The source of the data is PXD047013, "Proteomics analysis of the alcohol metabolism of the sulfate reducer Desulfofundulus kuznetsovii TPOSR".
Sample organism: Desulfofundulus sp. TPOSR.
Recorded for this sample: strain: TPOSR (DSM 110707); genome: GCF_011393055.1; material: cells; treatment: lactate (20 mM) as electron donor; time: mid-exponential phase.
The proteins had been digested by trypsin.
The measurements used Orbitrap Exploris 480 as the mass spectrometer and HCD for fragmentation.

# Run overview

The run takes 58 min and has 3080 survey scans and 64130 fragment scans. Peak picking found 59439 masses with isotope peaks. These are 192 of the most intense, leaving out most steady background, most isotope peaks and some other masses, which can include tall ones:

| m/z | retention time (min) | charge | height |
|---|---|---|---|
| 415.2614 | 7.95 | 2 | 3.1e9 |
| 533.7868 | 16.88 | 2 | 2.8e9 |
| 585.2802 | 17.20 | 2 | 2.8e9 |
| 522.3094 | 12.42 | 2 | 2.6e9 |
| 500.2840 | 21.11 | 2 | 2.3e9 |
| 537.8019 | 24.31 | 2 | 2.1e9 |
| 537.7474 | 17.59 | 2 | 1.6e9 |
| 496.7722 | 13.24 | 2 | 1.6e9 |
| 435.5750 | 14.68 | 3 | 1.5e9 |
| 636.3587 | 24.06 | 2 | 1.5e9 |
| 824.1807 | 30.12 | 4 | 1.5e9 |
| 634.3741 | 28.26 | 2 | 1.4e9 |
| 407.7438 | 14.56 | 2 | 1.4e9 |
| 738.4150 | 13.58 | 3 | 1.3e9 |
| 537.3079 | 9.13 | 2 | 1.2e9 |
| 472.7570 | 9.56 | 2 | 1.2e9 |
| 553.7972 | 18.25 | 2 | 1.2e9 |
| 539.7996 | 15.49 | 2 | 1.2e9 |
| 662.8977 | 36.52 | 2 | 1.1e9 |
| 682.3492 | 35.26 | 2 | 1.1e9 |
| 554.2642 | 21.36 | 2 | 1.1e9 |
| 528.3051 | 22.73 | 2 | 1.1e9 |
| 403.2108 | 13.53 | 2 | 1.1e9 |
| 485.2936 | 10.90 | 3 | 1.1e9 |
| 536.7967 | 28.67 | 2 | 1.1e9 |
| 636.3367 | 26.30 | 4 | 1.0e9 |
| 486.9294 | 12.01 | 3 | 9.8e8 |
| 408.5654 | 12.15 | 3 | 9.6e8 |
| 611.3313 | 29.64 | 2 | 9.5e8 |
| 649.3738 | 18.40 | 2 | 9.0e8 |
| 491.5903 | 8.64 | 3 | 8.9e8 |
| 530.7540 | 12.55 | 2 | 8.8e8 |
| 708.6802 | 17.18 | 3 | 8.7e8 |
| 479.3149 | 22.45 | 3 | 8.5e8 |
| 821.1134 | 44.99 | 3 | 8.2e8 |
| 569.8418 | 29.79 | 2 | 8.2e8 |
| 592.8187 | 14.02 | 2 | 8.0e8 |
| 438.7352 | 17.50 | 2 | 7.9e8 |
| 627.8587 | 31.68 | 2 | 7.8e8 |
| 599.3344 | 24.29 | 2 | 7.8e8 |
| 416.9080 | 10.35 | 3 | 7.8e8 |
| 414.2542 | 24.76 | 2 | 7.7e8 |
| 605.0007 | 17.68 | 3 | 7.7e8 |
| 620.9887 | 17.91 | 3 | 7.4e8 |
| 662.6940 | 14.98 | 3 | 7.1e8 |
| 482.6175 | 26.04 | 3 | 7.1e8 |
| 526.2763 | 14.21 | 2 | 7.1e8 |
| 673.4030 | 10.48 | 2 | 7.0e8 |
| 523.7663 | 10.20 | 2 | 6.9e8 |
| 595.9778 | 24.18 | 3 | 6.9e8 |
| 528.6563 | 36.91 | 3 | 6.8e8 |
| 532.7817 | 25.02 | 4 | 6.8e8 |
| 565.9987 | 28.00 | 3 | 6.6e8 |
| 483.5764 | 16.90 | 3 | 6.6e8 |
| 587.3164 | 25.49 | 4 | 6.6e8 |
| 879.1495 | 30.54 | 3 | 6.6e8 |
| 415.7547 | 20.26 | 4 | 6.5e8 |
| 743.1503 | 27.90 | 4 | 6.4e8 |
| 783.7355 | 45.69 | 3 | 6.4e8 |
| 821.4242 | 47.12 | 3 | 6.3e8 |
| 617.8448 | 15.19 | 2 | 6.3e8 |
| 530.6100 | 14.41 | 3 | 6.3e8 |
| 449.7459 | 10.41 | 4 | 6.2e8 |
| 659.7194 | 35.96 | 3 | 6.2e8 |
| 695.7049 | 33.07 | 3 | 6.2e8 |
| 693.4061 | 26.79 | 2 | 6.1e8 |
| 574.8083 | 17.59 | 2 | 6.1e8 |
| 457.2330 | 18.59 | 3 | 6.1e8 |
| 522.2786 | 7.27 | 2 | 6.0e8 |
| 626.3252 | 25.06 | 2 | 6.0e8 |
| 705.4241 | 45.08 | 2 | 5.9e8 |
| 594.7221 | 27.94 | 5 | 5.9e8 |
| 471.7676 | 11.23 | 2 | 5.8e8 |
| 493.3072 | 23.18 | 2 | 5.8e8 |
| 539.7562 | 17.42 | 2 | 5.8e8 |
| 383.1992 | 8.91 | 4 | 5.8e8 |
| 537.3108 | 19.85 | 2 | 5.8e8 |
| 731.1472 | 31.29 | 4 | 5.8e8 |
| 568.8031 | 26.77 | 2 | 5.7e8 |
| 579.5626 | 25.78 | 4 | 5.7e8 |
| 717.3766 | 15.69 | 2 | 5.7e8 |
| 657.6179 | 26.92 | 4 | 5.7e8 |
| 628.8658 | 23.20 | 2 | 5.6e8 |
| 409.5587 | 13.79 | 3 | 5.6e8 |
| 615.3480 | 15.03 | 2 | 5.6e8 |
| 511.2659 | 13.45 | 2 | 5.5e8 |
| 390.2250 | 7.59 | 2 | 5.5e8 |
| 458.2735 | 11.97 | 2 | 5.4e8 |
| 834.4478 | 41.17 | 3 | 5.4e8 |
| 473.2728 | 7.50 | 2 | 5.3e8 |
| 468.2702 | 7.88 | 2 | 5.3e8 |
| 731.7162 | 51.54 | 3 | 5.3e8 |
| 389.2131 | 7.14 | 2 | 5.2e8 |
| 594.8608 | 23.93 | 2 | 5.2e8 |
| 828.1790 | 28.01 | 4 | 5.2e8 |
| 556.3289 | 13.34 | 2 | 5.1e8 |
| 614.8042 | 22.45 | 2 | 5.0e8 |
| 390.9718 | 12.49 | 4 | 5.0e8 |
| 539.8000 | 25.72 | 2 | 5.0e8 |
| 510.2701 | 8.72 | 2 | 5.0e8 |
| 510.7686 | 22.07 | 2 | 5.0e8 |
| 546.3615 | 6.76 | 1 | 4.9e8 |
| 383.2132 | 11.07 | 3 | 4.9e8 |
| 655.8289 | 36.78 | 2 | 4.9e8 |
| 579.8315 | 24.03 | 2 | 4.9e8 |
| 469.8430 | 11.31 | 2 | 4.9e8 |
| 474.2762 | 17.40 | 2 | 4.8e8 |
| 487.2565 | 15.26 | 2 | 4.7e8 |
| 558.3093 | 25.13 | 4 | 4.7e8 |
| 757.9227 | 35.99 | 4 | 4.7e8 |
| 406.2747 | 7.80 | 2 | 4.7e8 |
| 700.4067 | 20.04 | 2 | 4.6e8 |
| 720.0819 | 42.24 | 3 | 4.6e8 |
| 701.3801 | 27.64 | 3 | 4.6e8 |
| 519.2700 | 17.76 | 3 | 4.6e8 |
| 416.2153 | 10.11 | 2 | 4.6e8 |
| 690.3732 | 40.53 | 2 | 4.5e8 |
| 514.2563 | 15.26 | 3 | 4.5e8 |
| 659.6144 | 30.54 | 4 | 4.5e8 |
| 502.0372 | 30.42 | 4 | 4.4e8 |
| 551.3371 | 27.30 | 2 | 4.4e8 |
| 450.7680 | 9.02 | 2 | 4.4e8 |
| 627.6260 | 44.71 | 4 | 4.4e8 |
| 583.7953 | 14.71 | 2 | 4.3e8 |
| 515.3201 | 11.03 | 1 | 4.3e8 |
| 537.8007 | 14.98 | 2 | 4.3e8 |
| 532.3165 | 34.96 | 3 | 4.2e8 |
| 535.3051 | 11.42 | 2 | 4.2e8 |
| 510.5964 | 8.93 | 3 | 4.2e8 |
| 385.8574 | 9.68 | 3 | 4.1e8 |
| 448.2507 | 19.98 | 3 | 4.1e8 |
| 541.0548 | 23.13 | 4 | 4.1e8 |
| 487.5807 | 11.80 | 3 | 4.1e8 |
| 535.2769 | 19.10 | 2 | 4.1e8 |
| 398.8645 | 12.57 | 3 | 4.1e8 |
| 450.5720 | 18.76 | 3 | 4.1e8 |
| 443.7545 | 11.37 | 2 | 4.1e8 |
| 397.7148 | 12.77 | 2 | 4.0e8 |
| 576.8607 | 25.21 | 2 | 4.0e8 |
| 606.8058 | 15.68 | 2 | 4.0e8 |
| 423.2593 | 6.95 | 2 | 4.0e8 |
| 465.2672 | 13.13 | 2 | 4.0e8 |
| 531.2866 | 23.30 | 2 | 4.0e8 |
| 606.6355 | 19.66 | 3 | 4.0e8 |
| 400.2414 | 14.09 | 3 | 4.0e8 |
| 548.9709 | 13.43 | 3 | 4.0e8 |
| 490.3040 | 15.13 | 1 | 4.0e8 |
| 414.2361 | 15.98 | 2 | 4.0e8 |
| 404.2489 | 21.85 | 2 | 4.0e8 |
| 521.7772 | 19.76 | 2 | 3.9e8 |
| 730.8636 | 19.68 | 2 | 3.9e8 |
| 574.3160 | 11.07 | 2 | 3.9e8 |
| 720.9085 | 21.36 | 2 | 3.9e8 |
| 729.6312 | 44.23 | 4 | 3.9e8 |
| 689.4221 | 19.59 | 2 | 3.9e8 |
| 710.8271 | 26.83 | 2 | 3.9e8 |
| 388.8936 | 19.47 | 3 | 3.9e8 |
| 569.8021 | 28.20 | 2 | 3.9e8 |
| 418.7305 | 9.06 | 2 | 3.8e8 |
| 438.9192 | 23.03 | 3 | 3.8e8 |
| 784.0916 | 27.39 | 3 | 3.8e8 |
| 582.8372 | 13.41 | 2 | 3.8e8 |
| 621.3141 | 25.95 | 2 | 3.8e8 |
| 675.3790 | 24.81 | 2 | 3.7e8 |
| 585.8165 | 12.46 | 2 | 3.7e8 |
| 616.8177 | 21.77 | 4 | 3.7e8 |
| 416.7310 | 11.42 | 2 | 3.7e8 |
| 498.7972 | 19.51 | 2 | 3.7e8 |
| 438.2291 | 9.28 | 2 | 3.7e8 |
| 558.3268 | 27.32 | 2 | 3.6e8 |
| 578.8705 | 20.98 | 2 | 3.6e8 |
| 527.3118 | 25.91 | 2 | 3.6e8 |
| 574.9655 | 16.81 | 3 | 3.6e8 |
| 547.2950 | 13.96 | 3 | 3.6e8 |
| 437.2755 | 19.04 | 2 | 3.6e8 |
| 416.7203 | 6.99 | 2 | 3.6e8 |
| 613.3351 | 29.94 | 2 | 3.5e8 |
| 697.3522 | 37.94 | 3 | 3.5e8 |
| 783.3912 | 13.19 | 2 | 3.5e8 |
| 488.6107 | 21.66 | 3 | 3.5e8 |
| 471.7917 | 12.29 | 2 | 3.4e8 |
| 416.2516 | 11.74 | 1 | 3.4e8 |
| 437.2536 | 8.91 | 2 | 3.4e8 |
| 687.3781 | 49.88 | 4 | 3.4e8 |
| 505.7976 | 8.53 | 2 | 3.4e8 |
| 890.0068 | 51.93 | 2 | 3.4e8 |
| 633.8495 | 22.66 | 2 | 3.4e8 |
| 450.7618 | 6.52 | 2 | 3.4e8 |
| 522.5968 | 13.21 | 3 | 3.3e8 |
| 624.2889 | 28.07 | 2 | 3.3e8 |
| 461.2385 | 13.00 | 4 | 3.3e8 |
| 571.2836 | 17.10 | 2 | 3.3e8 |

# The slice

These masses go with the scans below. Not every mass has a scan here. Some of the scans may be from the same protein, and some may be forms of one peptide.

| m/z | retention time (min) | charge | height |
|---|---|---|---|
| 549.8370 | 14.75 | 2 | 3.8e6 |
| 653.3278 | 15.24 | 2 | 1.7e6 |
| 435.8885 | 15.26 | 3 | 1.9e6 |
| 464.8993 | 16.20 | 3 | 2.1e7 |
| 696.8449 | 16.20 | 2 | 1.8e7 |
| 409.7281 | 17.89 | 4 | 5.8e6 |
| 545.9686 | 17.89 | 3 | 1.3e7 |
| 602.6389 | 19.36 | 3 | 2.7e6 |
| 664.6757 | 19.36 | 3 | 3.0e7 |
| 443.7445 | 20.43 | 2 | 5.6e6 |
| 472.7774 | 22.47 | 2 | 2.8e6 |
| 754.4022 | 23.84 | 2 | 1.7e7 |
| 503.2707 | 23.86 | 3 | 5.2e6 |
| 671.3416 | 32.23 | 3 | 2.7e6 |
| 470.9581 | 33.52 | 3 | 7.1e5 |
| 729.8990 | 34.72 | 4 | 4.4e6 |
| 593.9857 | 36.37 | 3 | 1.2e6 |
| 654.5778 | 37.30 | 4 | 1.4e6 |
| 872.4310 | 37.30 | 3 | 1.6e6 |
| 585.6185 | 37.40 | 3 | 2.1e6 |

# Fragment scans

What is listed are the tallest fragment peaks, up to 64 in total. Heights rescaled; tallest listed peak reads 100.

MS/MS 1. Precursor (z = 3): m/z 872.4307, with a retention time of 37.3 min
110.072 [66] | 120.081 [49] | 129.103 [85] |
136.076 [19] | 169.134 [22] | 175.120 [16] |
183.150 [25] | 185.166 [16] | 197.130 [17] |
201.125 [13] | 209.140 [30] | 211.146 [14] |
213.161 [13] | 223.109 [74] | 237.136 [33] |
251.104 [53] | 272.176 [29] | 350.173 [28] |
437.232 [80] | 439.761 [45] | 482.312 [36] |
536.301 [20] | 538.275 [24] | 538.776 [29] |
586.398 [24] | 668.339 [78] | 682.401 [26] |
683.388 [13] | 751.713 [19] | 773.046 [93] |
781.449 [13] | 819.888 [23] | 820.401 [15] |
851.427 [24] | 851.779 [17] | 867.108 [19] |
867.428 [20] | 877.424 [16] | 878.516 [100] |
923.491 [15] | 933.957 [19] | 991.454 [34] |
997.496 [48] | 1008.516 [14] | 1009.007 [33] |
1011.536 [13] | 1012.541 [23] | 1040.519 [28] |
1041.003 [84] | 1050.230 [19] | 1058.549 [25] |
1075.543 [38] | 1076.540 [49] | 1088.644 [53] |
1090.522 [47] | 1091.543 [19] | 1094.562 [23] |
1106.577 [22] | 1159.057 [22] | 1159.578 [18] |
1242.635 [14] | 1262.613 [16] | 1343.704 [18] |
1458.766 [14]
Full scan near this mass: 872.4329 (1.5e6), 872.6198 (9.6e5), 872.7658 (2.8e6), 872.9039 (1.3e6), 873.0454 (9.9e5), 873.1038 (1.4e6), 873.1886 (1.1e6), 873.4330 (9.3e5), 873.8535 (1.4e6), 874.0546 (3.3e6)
Sequence: WLHVVDLDGAFTGEPKNWDM[+15.9949]IR
Est. probability: 0.60
Not ruled out: none of these (0.40)
Assigned peaks:
- 110.072: Imm-H
- 120.081: Imm-F
- 175.120: y1
- 272.176: a2
- 437.232: b3
- 536.301: b4
- 538.275: y8++
- 538.776: y8++ iso1
- 1075.543: y8
- 1076.540: y8 iso1
- 1106.577: b10

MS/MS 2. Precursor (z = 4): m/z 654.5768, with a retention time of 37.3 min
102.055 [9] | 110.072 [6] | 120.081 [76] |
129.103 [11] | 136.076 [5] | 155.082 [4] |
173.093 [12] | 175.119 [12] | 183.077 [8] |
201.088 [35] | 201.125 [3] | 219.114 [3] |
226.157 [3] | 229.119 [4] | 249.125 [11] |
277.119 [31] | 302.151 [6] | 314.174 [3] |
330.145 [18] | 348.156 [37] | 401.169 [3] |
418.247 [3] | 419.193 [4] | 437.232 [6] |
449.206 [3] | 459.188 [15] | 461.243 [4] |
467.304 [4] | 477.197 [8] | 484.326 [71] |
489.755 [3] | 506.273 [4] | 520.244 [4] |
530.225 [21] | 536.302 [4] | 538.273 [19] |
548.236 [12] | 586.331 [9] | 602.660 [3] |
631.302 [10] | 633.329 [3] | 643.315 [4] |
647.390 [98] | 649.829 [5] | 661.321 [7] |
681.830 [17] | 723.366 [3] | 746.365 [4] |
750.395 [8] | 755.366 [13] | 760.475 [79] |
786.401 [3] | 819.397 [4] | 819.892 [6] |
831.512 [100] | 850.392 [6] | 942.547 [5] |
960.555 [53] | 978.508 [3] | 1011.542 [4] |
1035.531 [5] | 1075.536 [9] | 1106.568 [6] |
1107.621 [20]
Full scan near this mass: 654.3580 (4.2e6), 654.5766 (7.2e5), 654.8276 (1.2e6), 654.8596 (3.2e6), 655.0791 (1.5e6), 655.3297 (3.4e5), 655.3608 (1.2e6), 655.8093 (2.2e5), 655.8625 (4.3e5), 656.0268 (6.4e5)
Sequence: WLHVVDLDGAFTGEPKNWDM[+15.9949]IR
Est. probability: 0.99
Assigned peaks:
- 102.055: Imm-E
- 110.072: Imm-H
- 120.081: Imm-F
- 175.119: y1
- 314.174: int VVD
- 401.169: int DLDG
- 437.232: b3
- 489.755: b8++
- 506.273: y8-CH4SO++
- 536.302: b4
- 538.273: y8++
- 631.302: y10++
- 649.829: y11-CH4SO++
- 681.830: y11++
- 723.366: y12-CH4SO++
- 746.365: y12-H2O++
- 750.395: b6
- 755.366: y12++
- 819.397: b15++
- 819.892: b15++ iso1
- 850.392: y6
- 978.508: b8
- 1011.542: y8-CH4SO
- 1035.531: b9
- 1075.536: y8
- 1106.568: b10
Likely interfering peptide: EAFEALYPLVR (2+, m/z 654.36): b2 201.088, b3 348.156, b4 477.197, y4 484.326, b5 548.236, y5 647.390, b6 661.321, y6 760.475, y7 831.512, y8 960.555, y9 1107.621

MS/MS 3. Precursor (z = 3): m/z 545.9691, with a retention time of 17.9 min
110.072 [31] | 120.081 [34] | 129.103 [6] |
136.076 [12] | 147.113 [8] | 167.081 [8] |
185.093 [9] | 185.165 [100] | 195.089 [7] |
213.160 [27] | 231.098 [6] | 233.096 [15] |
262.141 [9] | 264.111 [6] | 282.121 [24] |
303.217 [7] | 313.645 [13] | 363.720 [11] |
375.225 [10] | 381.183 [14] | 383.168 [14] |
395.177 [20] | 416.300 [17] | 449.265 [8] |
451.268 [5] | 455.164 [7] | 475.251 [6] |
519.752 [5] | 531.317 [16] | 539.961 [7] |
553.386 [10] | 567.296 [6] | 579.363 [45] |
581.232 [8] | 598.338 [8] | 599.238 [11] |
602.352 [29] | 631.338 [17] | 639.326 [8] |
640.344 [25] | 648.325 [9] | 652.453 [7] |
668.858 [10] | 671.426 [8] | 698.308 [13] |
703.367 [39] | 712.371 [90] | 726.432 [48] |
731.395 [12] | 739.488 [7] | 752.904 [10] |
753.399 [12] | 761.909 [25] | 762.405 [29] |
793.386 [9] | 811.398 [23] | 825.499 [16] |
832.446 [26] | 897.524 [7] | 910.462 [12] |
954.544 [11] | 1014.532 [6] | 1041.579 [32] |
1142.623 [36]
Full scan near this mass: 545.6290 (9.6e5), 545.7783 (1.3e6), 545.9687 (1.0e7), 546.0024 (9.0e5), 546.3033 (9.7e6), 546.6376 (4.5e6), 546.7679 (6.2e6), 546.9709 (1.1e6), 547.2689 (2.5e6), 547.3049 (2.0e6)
Sequence: LVSGHTSEVFYIRK
Est. probability: 0.99
Assigned peaks:
- 110.072: Imm-H
- 120.081: Imm-F
- 129.103: y1-H2O
- 136.076: Imm-Y
- 147.113: y1
- 185.165: a2
- 195.089: int GH
- 213.160: b2
- 264.111: int SGH-H2O
- 282.121: int SGH
- 303.217: y2
- 363.720: y5++
- 383.168: int SGHT
- 416.300: y3
- 475.251: y12+++
- 539.961: precursor-H2O+++
- 579.363: y4
- 631.338: y10-H2O++
- 640.344: y10++
- 668.858: y11++
- 703.367: y12-H2O++
- 712.371: y12++
- 726.432: y5
- 752.904: y13-H2O++
- 753.399: y13-NH3++
- 761.909: y13++
- 762.405: y13++ iso1
- 793.386: b8-H2O
- 811.398: b8
- 825.499: y6
- 910.462: b9
- 954.544: y7
- 1041.579: y8
- 1142.623: y9

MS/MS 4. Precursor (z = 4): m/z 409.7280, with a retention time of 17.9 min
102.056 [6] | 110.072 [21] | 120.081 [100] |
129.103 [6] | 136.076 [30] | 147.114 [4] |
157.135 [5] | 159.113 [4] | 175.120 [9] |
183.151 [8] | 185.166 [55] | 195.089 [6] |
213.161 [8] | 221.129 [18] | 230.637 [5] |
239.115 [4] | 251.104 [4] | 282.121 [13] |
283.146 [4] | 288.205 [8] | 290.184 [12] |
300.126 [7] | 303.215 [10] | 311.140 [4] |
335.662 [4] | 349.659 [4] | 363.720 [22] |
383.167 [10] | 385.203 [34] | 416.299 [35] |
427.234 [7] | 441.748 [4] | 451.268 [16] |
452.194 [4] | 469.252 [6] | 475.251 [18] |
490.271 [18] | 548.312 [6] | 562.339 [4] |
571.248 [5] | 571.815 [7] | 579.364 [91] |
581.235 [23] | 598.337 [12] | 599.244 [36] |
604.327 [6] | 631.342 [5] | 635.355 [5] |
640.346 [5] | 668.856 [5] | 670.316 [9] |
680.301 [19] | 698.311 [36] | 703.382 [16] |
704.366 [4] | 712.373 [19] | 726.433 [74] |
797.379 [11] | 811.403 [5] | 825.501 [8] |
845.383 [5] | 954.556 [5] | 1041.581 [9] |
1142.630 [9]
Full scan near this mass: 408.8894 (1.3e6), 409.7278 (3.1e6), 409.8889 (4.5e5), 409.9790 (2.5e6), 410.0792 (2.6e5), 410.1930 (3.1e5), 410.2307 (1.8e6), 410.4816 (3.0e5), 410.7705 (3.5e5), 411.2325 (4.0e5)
The same neutral mass as scan 3, in a different charge state and at about the same time. Recurring here: scan 3's y5++, y6, y8, y9, y10++, y11++, y12++ and y12+++.
Sequence: LVSGHTSEVFYIRK
Est. probability: 0.99
Assigned peaks:
- 102.056: Imm-E
- 110.072: Imm-H
- 120.081: Imm-F
- 129.103: y1-H2O
- 136.076: Imm-Y
- 147.114: y1
- 185.166: a2
- 195.089: int GH
- 213.161: b2
- 239.115: int HT
- 282.121: int SGH
- 283.146: int FY-CO
- 290.184: y4++
- 303.215: y2
- 311.140: int FY
- 363.720: y5++
- 383.167: int SGHT
- 416.299: y3
- 427.234: y10+++
- 475.251: y12+++
- 562.339: y4-NH3
- 571.815: y9++
- 579.364: y4
- 631.342: y10-H2O++
- 640.346: y10++
- 668.856: y11++
- 712.373: y12++
- 726.433: y5
- 811.403: b8
- 825.501: y6
- 1041.581: y8
- 1142.630: y9

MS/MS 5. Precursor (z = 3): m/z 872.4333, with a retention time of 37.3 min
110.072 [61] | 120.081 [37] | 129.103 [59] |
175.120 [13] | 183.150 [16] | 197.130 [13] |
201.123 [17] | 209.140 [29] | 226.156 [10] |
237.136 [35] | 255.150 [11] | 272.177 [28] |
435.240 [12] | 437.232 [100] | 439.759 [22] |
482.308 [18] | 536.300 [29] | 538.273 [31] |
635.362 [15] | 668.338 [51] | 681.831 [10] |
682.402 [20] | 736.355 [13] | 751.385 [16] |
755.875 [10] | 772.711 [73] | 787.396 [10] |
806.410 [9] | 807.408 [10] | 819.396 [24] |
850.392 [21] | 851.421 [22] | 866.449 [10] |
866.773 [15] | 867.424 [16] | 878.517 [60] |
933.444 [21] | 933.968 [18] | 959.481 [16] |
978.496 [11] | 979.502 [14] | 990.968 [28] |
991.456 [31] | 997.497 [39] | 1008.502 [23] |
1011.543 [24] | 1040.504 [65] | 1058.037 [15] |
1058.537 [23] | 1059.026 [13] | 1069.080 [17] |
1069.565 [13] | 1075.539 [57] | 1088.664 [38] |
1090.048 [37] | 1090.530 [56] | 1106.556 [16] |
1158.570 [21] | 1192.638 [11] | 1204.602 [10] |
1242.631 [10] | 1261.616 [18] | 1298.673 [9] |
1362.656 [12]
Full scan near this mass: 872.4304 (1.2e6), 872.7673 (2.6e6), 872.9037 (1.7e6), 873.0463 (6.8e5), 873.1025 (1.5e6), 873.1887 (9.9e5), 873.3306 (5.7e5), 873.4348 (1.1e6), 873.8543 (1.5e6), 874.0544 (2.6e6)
Same neutral mass as scan 2, in a different charge state and at about the same time. Shared peaks include scan 2's b8, b10, b15++, y1, y6, y8, y8++ and y11++.
Sequence: WLHVVDLDGAFTGEPKNWDM[+15.9949]IR
Est. probability: 0.99
Assigned peaks:
- 110.072: Imm-H
- 120.081: Imm-F
- 175.120: y1
- 209.140: int HV-CO
- 226.156: int PK
- 237.136: int HV
- 272.177: a2
- 435.240: y3
- 437.232: b3
- 536.300: b4
- 538.273: y8++
- 635.362: b5
- 681.831: y11++
- 736.355: y5
- 772.711: y20+++
- 819.396: b15++
- 850.392: y6
- 933.444: y16++
- 978.496: b8
- 990.968: y17++
- 1008.502: y18-CH4SO++
- 1011.543: y8-CH4SO
- 1040.504: y18++
- 1058.037: y19-CH4SO++
- 1058.537: y19-CH4SO++ iso1
- 1075.539: y8
- 1090.048: y19++
- 1106.556: b10
- 1158.570: y20++
- 1261.616: y10
- 1362.656: y11

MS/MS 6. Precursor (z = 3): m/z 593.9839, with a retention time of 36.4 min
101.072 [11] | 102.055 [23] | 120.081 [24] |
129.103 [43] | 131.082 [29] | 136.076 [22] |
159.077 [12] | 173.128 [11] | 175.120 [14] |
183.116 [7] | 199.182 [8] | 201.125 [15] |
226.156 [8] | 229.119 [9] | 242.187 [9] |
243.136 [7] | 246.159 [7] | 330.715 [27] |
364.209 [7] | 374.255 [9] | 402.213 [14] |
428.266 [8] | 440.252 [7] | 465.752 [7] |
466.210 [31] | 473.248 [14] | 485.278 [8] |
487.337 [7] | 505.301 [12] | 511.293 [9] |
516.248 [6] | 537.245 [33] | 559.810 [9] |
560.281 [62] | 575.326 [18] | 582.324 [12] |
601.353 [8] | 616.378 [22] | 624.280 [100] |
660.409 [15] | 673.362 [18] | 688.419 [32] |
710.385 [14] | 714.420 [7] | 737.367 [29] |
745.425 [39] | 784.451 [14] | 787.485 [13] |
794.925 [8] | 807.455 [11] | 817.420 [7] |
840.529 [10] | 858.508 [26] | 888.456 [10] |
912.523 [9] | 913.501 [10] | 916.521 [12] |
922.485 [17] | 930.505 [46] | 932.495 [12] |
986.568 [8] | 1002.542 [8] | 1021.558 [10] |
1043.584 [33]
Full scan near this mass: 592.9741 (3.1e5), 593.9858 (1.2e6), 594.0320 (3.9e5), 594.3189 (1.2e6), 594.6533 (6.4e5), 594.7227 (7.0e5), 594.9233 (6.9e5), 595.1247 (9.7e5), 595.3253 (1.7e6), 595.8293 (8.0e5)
Sequence: IKVMEISELLSASM[+15.9949]GR
Est. probability: 0.98
Assigned peaks:
- 102.055: Imm-E
- 175.120: y1
- 242.187: b2
- 402.213: y4-CH4SO
- 465.752: b8++
- 466.210: y4
- 473.248: y5-CH4SO
- 537.245: y5
- 560.281: y6-CH4SO
- 624.280: y6
- 673.362: y7-CH4SO
- 714.420: b6
- 737.367: y7
- 930.505: b8
- 1043.584: b9

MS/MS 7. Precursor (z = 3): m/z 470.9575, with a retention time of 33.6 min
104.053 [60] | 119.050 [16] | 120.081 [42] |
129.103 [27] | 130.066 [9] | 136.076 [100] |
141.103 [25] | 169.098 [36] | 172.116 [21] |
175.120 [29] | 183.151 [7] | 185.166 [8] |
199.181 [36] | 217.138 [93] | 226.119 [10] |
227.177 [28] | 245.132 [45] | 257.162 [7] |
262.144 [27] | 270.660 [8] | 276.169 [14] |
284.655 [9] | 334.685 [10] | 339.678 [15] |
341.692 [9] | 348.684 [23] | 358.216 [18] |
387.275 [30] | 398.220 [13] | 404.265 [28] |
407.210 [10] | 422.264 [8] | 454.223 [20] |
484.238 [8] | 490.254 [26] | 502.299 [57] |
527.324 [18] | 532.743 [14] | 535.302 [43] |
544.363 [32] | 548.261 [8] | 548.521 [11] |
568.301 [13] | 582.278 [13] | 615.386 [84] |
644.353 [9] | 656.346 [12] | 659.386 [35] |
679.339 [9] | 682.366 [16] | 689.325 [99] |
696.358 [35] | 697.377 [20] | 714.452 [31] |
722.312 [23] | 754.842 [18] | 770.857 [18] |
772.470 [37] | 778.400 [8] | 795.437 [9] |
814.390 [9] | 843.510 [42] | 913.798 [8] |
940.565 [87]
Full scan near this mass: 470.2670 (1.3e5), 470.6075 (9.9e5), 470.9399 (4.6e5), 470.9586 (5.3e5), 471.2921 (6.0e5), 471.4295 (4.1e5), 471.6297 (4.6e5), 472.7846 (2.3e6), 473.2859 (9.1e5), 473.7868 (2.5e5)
Sequence: MLIIPAIDLRAGK
Est. probability: 0.99
Assigned peaks:
- 104.053: Imm-M
- 129.103: y1-H2O
- 217.138: a2
- 245.132: b2
- 257.162: y3-H2O
- 358.216: b3
- 422.264: y8++
- 527.324: y10++
- 544.363: y5
- 659.386: y6
- 772.470: y7
- 843.510: y8
- 940.565: y9

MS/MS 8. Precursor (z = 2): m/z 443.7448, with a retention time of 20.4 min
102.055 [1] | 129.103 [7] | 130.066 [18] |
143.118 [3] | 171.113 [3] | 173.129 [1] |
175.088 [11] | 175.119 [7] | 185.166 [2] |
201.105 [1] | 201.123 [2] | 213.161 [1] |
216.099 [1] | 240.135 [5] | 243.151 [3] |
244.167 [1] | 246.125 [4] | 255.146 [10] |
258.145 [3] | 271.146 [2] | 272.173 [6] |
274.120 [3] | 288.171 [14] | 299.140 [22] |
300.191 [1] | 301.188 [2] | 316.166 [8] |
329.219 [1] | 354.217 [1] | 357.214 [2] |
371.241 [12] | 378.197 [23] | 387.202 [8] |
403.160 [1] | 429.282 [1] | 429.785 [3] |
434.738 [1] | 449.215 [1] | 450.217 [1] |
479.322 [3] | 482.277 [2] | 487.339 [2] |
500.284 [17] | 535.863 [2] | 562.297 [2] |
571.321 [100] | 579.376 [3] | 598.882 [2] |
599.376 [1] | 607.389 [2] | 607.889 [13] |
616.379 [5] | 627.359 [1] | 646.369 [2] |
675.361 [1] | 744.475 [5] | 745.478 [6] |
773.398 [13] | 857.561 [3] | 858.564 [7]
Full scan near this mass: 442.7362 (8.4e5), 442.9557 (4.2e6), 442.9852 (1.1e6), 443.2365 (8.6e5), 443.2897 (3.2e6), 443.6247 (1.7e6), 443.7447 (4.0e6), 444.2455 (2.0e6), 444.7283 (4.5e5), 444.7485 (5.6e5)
Sequence: LW[+15.9949]AEVPR
Est. probability: 0.90
Assigned peaks:
- 102.055: Imm-E
- 175.119: y1
- 246.125: int W[+15.9949]A-CO
- 255.146: y2-NH3
- 272.173: y2
- 274.120: int W[+15.9949]A
- 288.171: a2
- 316.166: b2
- 354.217: y3-NH3
- 371.241: y3
- 378.197: y6-H2O++
- 387.202: b3
- 403.160: int W[+15.9949]AE
- 434.738: precursor-H2O++
- 482.277: y4-H2O
- 500.284: y4
- 571.321: y5
- 773.398: y6

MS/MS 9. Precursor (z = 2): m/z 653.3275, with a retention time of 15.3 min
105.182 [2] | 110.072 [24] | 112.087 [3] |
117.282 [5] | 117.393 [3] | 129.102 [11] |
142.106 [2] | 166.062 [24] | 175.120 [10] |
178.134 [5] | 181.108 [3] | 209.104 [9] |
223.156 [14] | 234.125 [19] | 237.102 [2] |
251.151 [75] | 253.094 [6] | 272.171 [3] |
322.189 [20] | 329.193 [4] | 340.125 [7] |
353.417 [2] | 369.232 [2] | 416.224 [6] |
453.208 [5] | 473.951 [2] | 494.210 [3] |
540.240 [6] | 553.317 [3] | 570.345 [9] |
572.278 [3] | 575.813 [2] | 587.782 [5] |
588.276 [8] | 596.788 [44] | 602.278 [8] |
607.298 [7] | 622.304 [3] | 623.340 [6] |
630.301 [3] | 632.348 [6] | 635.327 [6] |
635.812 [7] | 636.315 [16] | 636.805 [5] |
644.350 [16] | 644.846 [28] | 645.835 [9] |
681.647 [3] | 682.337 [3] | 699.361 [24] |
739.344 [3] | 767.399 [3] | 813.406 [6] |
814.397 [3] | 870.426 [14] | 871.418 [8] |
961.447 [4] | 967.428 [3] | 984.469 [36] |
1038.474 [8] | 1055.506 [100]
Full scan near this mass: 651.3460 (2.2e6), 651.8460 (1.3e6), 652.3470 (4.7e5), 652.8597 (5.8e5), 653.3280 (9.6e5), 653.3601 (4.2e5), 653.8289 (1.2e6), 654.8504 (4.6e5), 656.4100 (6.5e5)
Sequence: LHANGNPWSGPR
Est. probability: 0.99
Assigned peaks:
- 110.072: Imm-H
- 112.087: Imm-R-NH3
- 175.120: y1
- 181.108: int HA-CO
- 209.104: int HA
- 223.156: a2
- 251.151: b2
- 272.171: y2
- 322.189: b3
- 329.193: y3
- 416.224: y4
- 587.782: y11-H2O++
- 588.276: y11-NH3++
- 596.788: y11++
- 607.298: b6
- 682.337: y6-NH3
- 699.361: y6
- 813.406: y7
- 870.426: y8
- 984.469: y9
- 1038.474: y10-NH3
- 1055.506: y10

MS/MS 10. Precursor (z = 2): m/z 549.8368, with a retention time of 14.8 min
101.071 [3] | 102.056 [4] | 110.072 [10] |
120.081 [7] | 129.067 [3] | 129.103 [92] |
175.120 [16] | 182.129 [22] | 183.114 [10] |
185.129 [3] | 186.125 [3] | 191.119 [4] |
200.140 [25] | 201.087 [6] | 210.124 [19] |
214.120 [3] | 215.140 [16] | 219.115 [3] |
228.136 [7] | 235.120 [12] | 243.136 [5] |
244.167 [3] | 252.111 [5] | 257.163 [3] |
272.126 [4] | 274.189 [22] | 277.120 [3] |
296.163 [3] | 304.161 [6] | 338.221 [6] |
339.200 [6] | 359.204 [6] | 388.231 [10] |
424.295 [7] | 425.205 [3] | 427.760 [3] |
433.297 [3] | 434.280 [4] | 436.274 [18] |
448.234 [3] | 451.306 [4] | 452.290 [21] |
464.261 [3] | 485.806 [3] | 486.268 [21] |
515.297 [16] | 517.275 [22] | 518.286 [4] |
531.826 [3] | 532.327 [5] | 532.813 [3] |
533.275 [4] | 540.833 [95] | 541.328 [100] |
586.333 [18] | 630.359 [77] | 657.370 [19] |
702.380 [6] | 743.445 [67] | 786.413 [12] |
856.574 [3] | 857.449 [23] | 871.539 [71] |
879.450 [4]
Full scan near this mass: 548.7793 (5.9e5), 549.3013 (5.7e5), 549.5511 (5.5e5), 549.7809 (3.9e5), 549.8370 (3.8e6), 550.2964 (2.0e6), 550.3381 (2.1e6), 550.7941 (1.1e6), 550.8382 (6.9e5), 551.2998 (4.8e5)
Sequence: QVKIIENVR
Est. probability: 0.99
Assigned peaks:
- 101.071: a1
- 102.056: Imm-E
- 175.120: y1
- 186.125: int NV-CO
- 200.140: a2
- 210.124: b2-H2O
- 214.120: int NV
- 228.136: b2
- 257.163: y2-NH3
- 274.189: y2
- 338.221: b3-H2O
- 388.231: y3
- 427.760: y7-NH3++
- 436.274: y7++
- 451.306: b4-H2O
- 452.290: b4-NH3
- 485.806: y8++
- 517.275: y4
- 540.833: precursor-H2O++
- 541.328: precursor-NH3++
- 630.359: y5
- 743.445: y6
- 871.539: y7
Likely interfering peptide: ELAEAAGVSPR (2+, m/z 550.29): b2 243.136, y3 359.204, y5 515.297, y6 586.333, y7 657.370, y8 786.413, y9 857.449

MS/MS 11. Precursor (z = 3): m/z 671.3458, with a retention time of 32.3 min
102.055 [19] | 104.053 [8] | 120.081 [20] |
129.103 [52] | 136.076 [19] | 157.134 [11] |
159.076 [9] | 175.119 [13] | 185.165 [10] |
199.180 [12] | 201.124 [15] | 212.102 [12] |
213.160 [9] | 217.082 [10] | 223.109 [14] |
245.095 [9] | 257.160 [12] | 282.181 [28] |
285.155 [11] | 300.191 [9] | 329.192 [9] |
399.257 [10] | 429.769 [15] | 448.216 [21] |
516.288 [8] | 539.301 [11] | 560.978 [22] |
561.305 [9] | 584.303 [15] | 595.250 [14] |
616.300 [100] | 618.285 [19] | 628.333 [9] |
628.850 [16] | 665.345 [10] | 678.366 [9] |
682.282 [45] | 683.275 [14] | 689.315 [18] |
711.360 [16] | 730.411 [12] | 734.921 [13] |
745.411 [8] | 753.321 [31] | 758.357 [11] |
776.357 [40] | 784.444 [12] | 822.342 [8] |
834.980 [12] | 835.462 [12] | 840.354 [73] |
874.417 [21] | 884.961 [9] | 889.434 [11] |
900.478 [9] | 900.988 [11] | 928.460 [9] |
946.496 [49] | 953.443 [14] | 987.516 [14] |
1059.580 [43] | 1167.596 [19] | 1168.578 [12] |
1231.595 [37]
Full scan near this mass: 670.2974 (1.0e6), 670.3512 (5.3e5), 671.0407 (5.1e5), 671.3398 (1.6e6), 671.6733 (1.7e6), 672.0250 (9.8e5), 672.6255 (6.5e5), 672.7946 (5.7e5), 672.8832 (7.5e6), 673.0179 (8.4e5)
Sequence: IKVM[+15.9949]EISELLSASM[+15.9949]GRES
Est. probability: 0.90
Assigned peaks:
- 102.055: Imm-E
- 104.053: Imm-M
- 217.082: y2-H2O
- 448.216: y4
- 595.250: y5
- 618.285: y6-CH4SO
- 665.345: precursor-H2O+++
- 682.282: y6
- 730.411: b6
- 753.321: y7
- 776.357: y8-CH4SO
- 822.342: y8-H2O
- 840.354: y8
- 889.434: y9-CH4SO
- 946.496: b8
- 953.443: y9
- 1059.580: b9

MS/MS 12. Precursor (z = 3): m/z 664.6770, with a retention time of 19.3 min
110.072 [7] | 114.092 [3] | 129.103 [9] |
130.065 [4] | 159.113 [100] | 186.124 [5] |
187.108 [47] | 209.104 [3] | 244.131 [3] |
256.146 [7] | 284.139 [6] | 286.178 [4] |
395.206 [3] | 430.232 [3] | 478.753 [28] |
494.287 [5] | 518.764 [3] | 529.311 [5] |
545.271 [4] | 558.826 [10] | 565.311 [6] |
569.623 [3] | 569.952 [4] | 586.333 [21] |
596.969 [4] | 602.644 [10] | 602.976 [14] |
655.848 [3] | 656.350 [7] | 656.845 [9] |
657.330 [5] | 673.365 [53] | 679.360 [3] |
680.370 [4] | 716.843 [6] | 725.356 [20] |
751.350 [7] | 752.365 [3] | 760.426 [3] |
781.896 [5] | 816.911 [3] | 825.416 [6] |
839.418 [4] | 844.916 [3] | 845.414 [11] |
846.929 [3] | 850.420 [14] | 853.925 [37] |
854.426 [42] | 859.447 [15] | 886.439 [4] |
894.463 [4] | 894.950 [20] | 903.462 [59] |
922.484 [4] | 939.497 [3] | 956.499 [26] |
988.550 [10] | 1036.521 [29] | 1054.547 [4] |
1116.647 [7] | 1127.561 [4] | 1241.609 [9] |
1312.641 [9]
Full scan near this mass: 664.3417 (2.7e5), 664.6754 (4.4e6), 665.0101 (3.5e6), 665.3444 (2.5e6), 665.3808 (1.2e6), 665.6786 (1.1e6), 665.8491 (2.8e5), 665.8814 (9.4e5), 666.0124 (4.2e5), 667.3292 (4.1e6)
Sequence: SVVGSLHANGNPWSGPREK
Est. probability: 0.99
Assigned peaks:
- 110.072: Imm-H
- 129.103: y1-H2O
- 159.113: a2
- 187.108: b2
- 209.104: int HA
- 244.131: int VGS
- 256.146: int PW-CO
- 284.139: int PW
- 286.178: b3
- 395.206: int GSLH
- 430.232: b5
- 478.753: y8++
- 518.764: b11++
- 529.311: y4
- 569.623: y16+++
- 586.333: y5
- 602.644: y17+++
- 602.976: y17+++ iso1
- 673.365: y6
- 680.370: b7
- 716.843: y13-NH3++
- 725.356: y13++
- 781.896: y14++
- 825.416: y15++
- 844.916: y16-H2O++
- 845.414: y16-NH3++
- 850.420: b17-NH3++
- 853.925: y16++
- 854.426: y16++ iso1
- 859.447: y7
- 894.950: y17-NH3++
- 903.462: y17++
- 922.484: b10
- 956.499: y8
- 1036.521: b11
- 1127.561: y10
- 1241.609: y11
- 1312.641: y12

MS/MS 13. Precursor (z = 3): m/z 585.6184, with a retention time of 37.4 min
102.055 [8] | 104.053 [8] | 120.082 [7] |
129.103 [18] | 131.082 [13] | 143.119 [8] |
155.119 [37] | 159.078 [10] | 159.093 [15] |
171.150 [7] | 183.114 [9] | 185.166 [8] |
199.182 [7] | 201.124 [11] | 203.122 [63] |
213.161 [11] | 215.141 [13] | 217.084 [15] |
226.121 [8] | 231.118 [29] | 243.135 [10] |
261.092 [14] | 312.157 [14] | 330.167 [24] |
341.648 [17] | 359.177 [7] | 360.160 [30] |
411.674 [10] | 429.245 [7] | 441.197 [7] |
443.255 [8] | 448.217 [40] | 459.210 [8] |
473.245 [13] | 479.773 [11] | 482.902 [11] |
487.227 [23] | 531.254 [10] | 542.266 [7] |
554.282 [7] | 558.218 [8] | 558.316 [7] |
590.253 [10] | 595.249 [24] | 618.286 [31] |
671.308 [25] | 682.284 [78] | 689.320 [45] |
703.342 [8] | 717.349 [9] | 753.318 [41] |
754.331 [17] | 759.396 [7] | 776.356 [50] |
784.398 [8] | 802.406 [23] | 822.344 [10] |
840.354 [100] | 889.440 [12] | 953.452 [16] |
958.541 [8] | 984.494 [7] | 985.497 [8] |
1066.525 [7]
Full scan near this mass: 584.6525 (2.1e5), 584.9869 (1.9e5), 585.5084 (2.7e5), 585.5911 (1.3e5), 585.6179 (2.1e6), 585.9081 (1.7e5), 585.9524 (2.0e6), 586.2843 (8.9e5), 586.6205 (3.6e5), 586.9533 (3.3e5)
Compared with scan 11, this peptide measures about 257.18 Da lighter. Recurring here: scan 11's y4, y5, y6, y7 and y8. Moved by the same mass: that scan's b8 to 689.320 (b6 here), b9 to 802.406 (b7 here).
Sequence: VMEISELLSASM[+15.9949]GRES
Est. probability: 0.80
Not ruled out: VMELSELLSASM[+15.9949]GRES (0.15)
Mass alone cannot separate the I and L versions.
Assigned peaks for the first candidate:
- 102.055: Imm-E
- 104.053: Imm-M
- 131.082: int SA-CO
- 159.078: int SA
- 183.114: int IS-H2O
- 201.124: int IS
- 203.122: a2
- 215.141: int EI-CO
- 217.084: y2-H2O
- 231.118: b2
- 243.135: int EI
- 261.092: int ME
- 312.157: int EIS-H2O
- 330.167: int EIS
- 341.648: y6++
- 360.160: b3
- 411.674: y8-H2O++
- 443.255: int ISEL
- 448.217: y4
- 459.210: int EISE
- 473.245: b4
- 531.254: y5-CH4SO
- 542.266: b5-H2O
- 595.249: y5
- 618.286: y6-CH4SO
- 671.308: b6-H2O
- 682.284: y6
- 689.320: b6
- 753.318: y7
- 776.356: y8-CH4SO
- 784.398: b7-H2O
- 802.406: b7
- 822.344: y8-H2O
- 840.354: y8
- 889.440: y9-CH4SO
- 1066.525: y10

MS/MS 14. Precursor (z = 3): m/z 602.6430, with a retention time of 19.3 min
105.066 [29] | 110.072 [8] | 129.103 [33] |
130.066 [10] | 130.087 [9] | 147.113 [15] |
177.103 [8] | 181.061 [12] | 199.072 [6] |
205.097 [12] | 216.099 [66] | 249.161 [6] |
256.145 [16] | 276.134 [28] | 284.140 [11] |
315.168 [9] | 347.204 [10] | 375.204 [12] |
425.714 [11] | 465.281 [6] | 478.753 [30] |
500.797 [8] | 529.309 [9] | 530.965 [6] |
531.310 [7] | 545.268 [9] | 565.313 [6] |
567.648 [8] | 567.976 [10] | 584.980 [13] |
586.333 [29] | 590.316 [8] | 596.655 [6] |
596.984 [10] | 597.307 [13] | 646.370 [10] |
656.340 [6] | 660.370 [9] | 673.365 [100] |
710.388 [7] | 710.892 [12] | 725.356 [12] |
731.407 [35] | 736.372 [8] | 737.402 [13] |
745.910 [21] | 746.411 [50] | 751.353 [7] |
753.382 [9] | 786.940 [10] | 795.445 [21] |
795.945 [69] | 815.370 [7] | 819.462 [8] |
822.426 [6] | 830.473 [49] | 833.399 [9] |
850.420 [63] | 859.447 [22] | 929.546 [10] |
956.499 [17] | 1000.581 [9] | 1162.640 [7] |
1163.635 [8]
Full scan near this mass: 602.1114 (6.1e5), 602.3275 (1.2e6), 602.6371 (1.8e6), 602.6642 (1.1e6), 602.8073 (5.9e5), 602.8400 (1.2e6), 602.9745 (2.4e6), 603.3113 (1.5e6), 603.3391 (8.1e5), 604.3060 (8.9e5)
Against scan 12, the neutral mass is about 186.10 Da lighter. The two peak together, so the shorter may have broken off the longer in the ion source. Recurring here: scan 12's y4, y5, y6, y7, y8, y8++ and y13++. Shifted by that mass, divided by the ion's charge: scan 12's b10 to 736.372 (b8 here), b11 to 850.420 (b9 here), b11++ to 425.714 (b9++ here).
Sequence: VGSLHANGNPWSGPREK
Est. probability: 0.99
Assigned peaks:
- 110.072: Imm-H
- 129.103: a2
- 130.087: y1-NH3
- 147.113: y1
- 425.714: b9++
- 478.753: y8++
- 529.309: y4
- 565.313: b6
- 586.333: y5
- 656.340: y6-NH3
- 673.365: y6
- 725.356: y13++
- 736.372: b8
- 822.426: a9
- 833.399: b9-NH3
- 850.420: b9
- 859.447: y7
- 956.499: y8

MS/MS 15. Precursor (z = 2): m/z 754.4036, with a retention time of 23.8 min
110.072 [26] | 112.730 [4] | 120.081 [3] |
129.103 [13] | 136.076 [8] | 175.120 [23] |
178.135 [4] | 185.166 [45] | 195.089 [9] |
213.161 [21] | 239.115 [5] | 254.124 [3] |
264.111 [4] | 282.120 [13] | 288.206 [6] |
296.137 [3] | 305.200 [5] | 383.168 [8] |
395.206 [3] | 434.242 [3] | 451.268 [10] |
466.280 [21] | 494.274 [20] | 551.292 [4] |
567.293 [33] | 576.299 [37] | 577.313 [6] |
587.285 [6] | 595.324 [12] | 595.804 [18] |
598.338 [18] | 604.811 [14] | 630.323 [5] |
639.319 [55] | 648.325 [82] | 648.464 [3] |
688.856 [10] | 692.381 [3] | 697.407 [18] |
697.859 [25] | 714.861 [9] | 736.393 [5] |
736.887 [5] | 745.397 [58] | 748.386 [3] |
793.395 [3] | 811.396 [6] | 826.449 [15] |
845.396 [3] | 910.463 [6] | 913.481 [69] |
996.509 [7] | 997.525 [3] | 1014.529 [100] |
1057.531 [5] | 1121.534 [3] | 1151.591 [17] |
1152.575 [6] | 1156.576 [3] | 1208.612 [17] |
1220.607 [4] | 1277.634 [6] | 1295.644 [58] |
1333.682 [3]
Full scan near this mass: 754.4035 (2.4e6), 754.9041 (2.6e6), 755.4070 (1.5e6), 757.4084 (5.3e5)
Against scan 4, this peptide measures about 128.09 Da lighter. The peaks in common include scan 4's b2 and b8. Shifted by that mass: that scan's y2 to 175.120 (y1 here), y3 to 288.206 (y2 here), y4 to 451.268 (y3 here), y5 to 598.338 (y4 here), y6 to 697.407 (y5 here).
Sequence: LVSGHTSEVFYIR
Est. probability: 0.99
Assigned peaks:
- 110.072: Imm-H
- 120.081: Imm-F
- 136.076: Imm-Y
- 175.120: y1
- 185.166: a2
- 195.089: int GH
- 213.161: b2
- 239.115: int HT
- 264.111: int SGH-H2O
- 282.120: int SGH
- 288.206: y2
- 296.137: int GHT
- 383.168: int SGHT
- 434.242: y3-NH3
- 451.268: y3
- 466.280: a5
- 494.274: b5
- 567.293: y9-H2O++
- 576.299: y9++
- 577.313: b6-H2O
- 595.324: b6
- 595.804: y10-H2O++
- 598.338: y4
- 604.811: y10++
- 639.319: y11-H2O++
- 648.325: y11++
- 688.856: y12-H2O++
- 697.407: y5
- 697.859: y12++
- 745.397: precursor-H2O++
- 793.395: b8-H2O
- 811.396: b8
- 826.449: y6
- 910.463: b9
- 913.481: y7
- 1014.529: y8
- 1057.531: b10
- 1151.591: y9
- 1208.612: y10
- 1220.607: b11
- 1277.634: y11-H2O
- 1295.644: y11
- 1333.682: b12

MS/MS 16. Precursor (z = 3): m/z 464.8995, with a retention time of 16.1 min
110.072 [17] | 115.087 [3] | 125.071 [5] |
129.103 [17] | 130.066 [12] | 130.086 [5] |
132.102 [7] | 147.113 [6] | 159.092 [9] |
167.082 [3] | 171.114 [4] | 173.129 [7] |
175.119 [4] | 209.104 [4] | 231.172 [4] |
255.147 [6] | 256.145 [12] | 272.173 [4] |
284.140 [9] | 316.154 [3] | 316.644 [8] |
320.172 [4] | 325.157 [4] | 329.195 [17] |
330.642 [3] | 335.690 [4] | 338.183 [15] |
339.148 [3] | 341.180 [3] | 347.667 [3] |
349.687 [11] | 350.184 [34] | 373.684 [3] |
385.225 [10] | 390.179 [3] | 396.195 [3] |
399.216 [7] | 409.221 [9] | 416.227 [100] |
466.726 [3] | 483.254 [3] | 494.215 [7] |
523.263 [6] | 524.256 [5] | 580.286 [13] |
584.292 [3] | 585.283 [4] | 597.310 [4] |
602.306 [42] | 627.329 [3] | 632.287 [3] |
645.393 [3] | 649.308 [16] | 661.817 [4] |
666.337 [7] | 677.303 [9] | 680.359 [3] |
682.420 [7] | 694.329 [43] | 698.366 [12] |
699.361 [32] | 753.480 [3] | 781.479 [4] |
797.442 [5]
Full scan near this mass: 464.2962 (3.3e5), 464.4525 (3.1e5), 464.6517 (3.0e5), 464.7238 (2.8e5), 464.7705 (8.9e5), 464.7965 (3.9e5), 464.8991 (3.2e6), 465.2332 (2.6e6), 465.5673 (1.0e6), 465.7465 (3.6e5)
Compared with scan 9, the neutral mass is about 87.04 Da heavier. Shared peaks include that scan's y1, y2, y3, y4 and y6. Moved by the same mass: scan 9's b2 to 338.183 (b3 here), b3 to 409.221 (b4 here), b6 to 694.329 (b7 here).
Sequence: SLHANGNPWSGPR
Est. probability: 0.99
Assigned peaks:
- 110.072: Imm-H
- 159.092: Imm-W
- 173.129: a2
- 175.119: y1
- 209.104: int HA
- 255.147: y2-NH3
- 256.145: int PW-CO
- 272.173: y2
- 284.140: int PW
- 320.172: b3-H2O
- 329.195: y3
- 338.183: b3
- 341.180: y6-H2O++
- 347.667: b7++
- 350.184: y6++
- 396.195: b8++
- 409.221: b4
- 416.227: y4
- 523.263: b5
- 580.286: b6
- 584.292: y5-H2O
- 585.283: y5-NH3
- 602.306: y5
- 666.337: a7
- 677.303: b7-NH3
- 694.329: b7
- 699.361: y6

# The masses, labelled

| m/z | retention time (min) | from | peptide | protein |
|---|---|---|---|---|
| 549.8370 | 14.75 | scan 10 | QVKIIENVR | Fe-S oxidoreductase (A0A1M6L5A7) |
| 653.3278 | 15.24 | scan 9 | LHANGNPWSGPR | Fe-S oxidoreductase (A0A1M6L5A7) |
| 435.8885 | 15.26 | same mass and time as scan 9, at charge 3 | LHANGNPWSGPR | Fe-S oxidoreductase (A0A1M6L5A7) |
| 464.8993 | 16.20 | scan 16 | SLHANGNPWSGPR | Fe-S oxidoreductase (A0A1M6L5A7) |
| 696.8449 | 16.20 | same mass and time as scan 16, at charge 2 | SLHANGNPWSGPR | Fe-S oxidoreductase (A0A1M6L5A7) |
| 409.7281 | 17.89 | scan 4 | LVSGHTSEVFYIRK | Fe-S oxidoreductase (A0A1M6L5A7) |
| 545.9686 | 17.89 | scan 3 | LVSGHTSEVFYIRK | Fe-S oxidoreductase (A0A1M6L5A7) |
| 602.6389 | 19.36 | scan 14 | VGSLHANGNPWSGPREK | Fe-S oxidoreductase (A0A1M6L5A7) |
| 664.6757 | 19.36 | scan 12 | SVVGSLHANGNPWSGPREK | Fe-S oxidoreductase (A0A1M6L5A7) |
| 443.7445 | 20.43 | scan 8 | LW[+15.9949]AEVPR | Fe-S oxidoreductase (A0A1M6L5A7) |
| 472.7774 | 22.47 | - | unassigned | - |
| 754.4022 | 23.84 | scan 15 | LVSGHTSEVFYIR | Fe-S oxidoreductase (A0A1M6L5A7) |
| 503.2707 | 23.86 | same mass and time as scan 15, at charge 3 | LVSGHTSEVFYIR | Fe-S oxidoreductase (A0A1M6L5A7) |
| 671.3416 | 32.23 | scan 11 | IKVM[+15.9949]EISELLSASM[+15.9949]GRES | Fe-S oxidoreductase (A0A1M6L5A7) |
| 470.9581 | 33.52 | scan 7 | MLIIPAIDLRAGK | hisA |
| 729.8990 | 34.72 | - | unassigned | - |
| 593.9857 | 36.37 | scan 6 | IKVMEISELLSASM[+15.9949]GR | Fe-S oxidoreductase (A0A1M6L5A7) |
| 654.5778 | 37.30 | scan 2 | WLHVVDLDGAFTGEPKNWDM[+15.9949]IR | hisA |
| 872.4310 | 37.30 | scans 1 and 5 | WLHVVDLDGAFTGEPKNWDM[+15.9949]IR | hisA |
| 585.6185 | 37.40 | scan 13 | VMEISELLSASM[+15.9949]GRES (I or L uncertain) | Fe-S oxidoreductase (A0A1M6L5A7) |

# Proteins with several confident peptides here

- Scans 2, 5 and 7: 2 peptides of 1-(5-phosphoribosyl)-5-[(5-phosphoribosylamino)methylideneamino] imidazole-4-carboxamide isomerase (hisA, A0A1M6IUJ5, Desulfofundulus thermosubterraneus). These scans cover residues 1-13 and 46-67 of its 248 residues. Scan 1 may belong here too.
- Scans 3, 4, 6, 8, 9, 10, 11, 12, 13, 14, 15 and 16: 11 peptides of Fe-S oxidoreductase (SAMN02745219_03061, A0A1M6L5A7, Desulfofundulus thermosubterraneus). These scans cover residues 40-53, 87-95, 113-131, 324-330 and 374-391 of its 391 residues.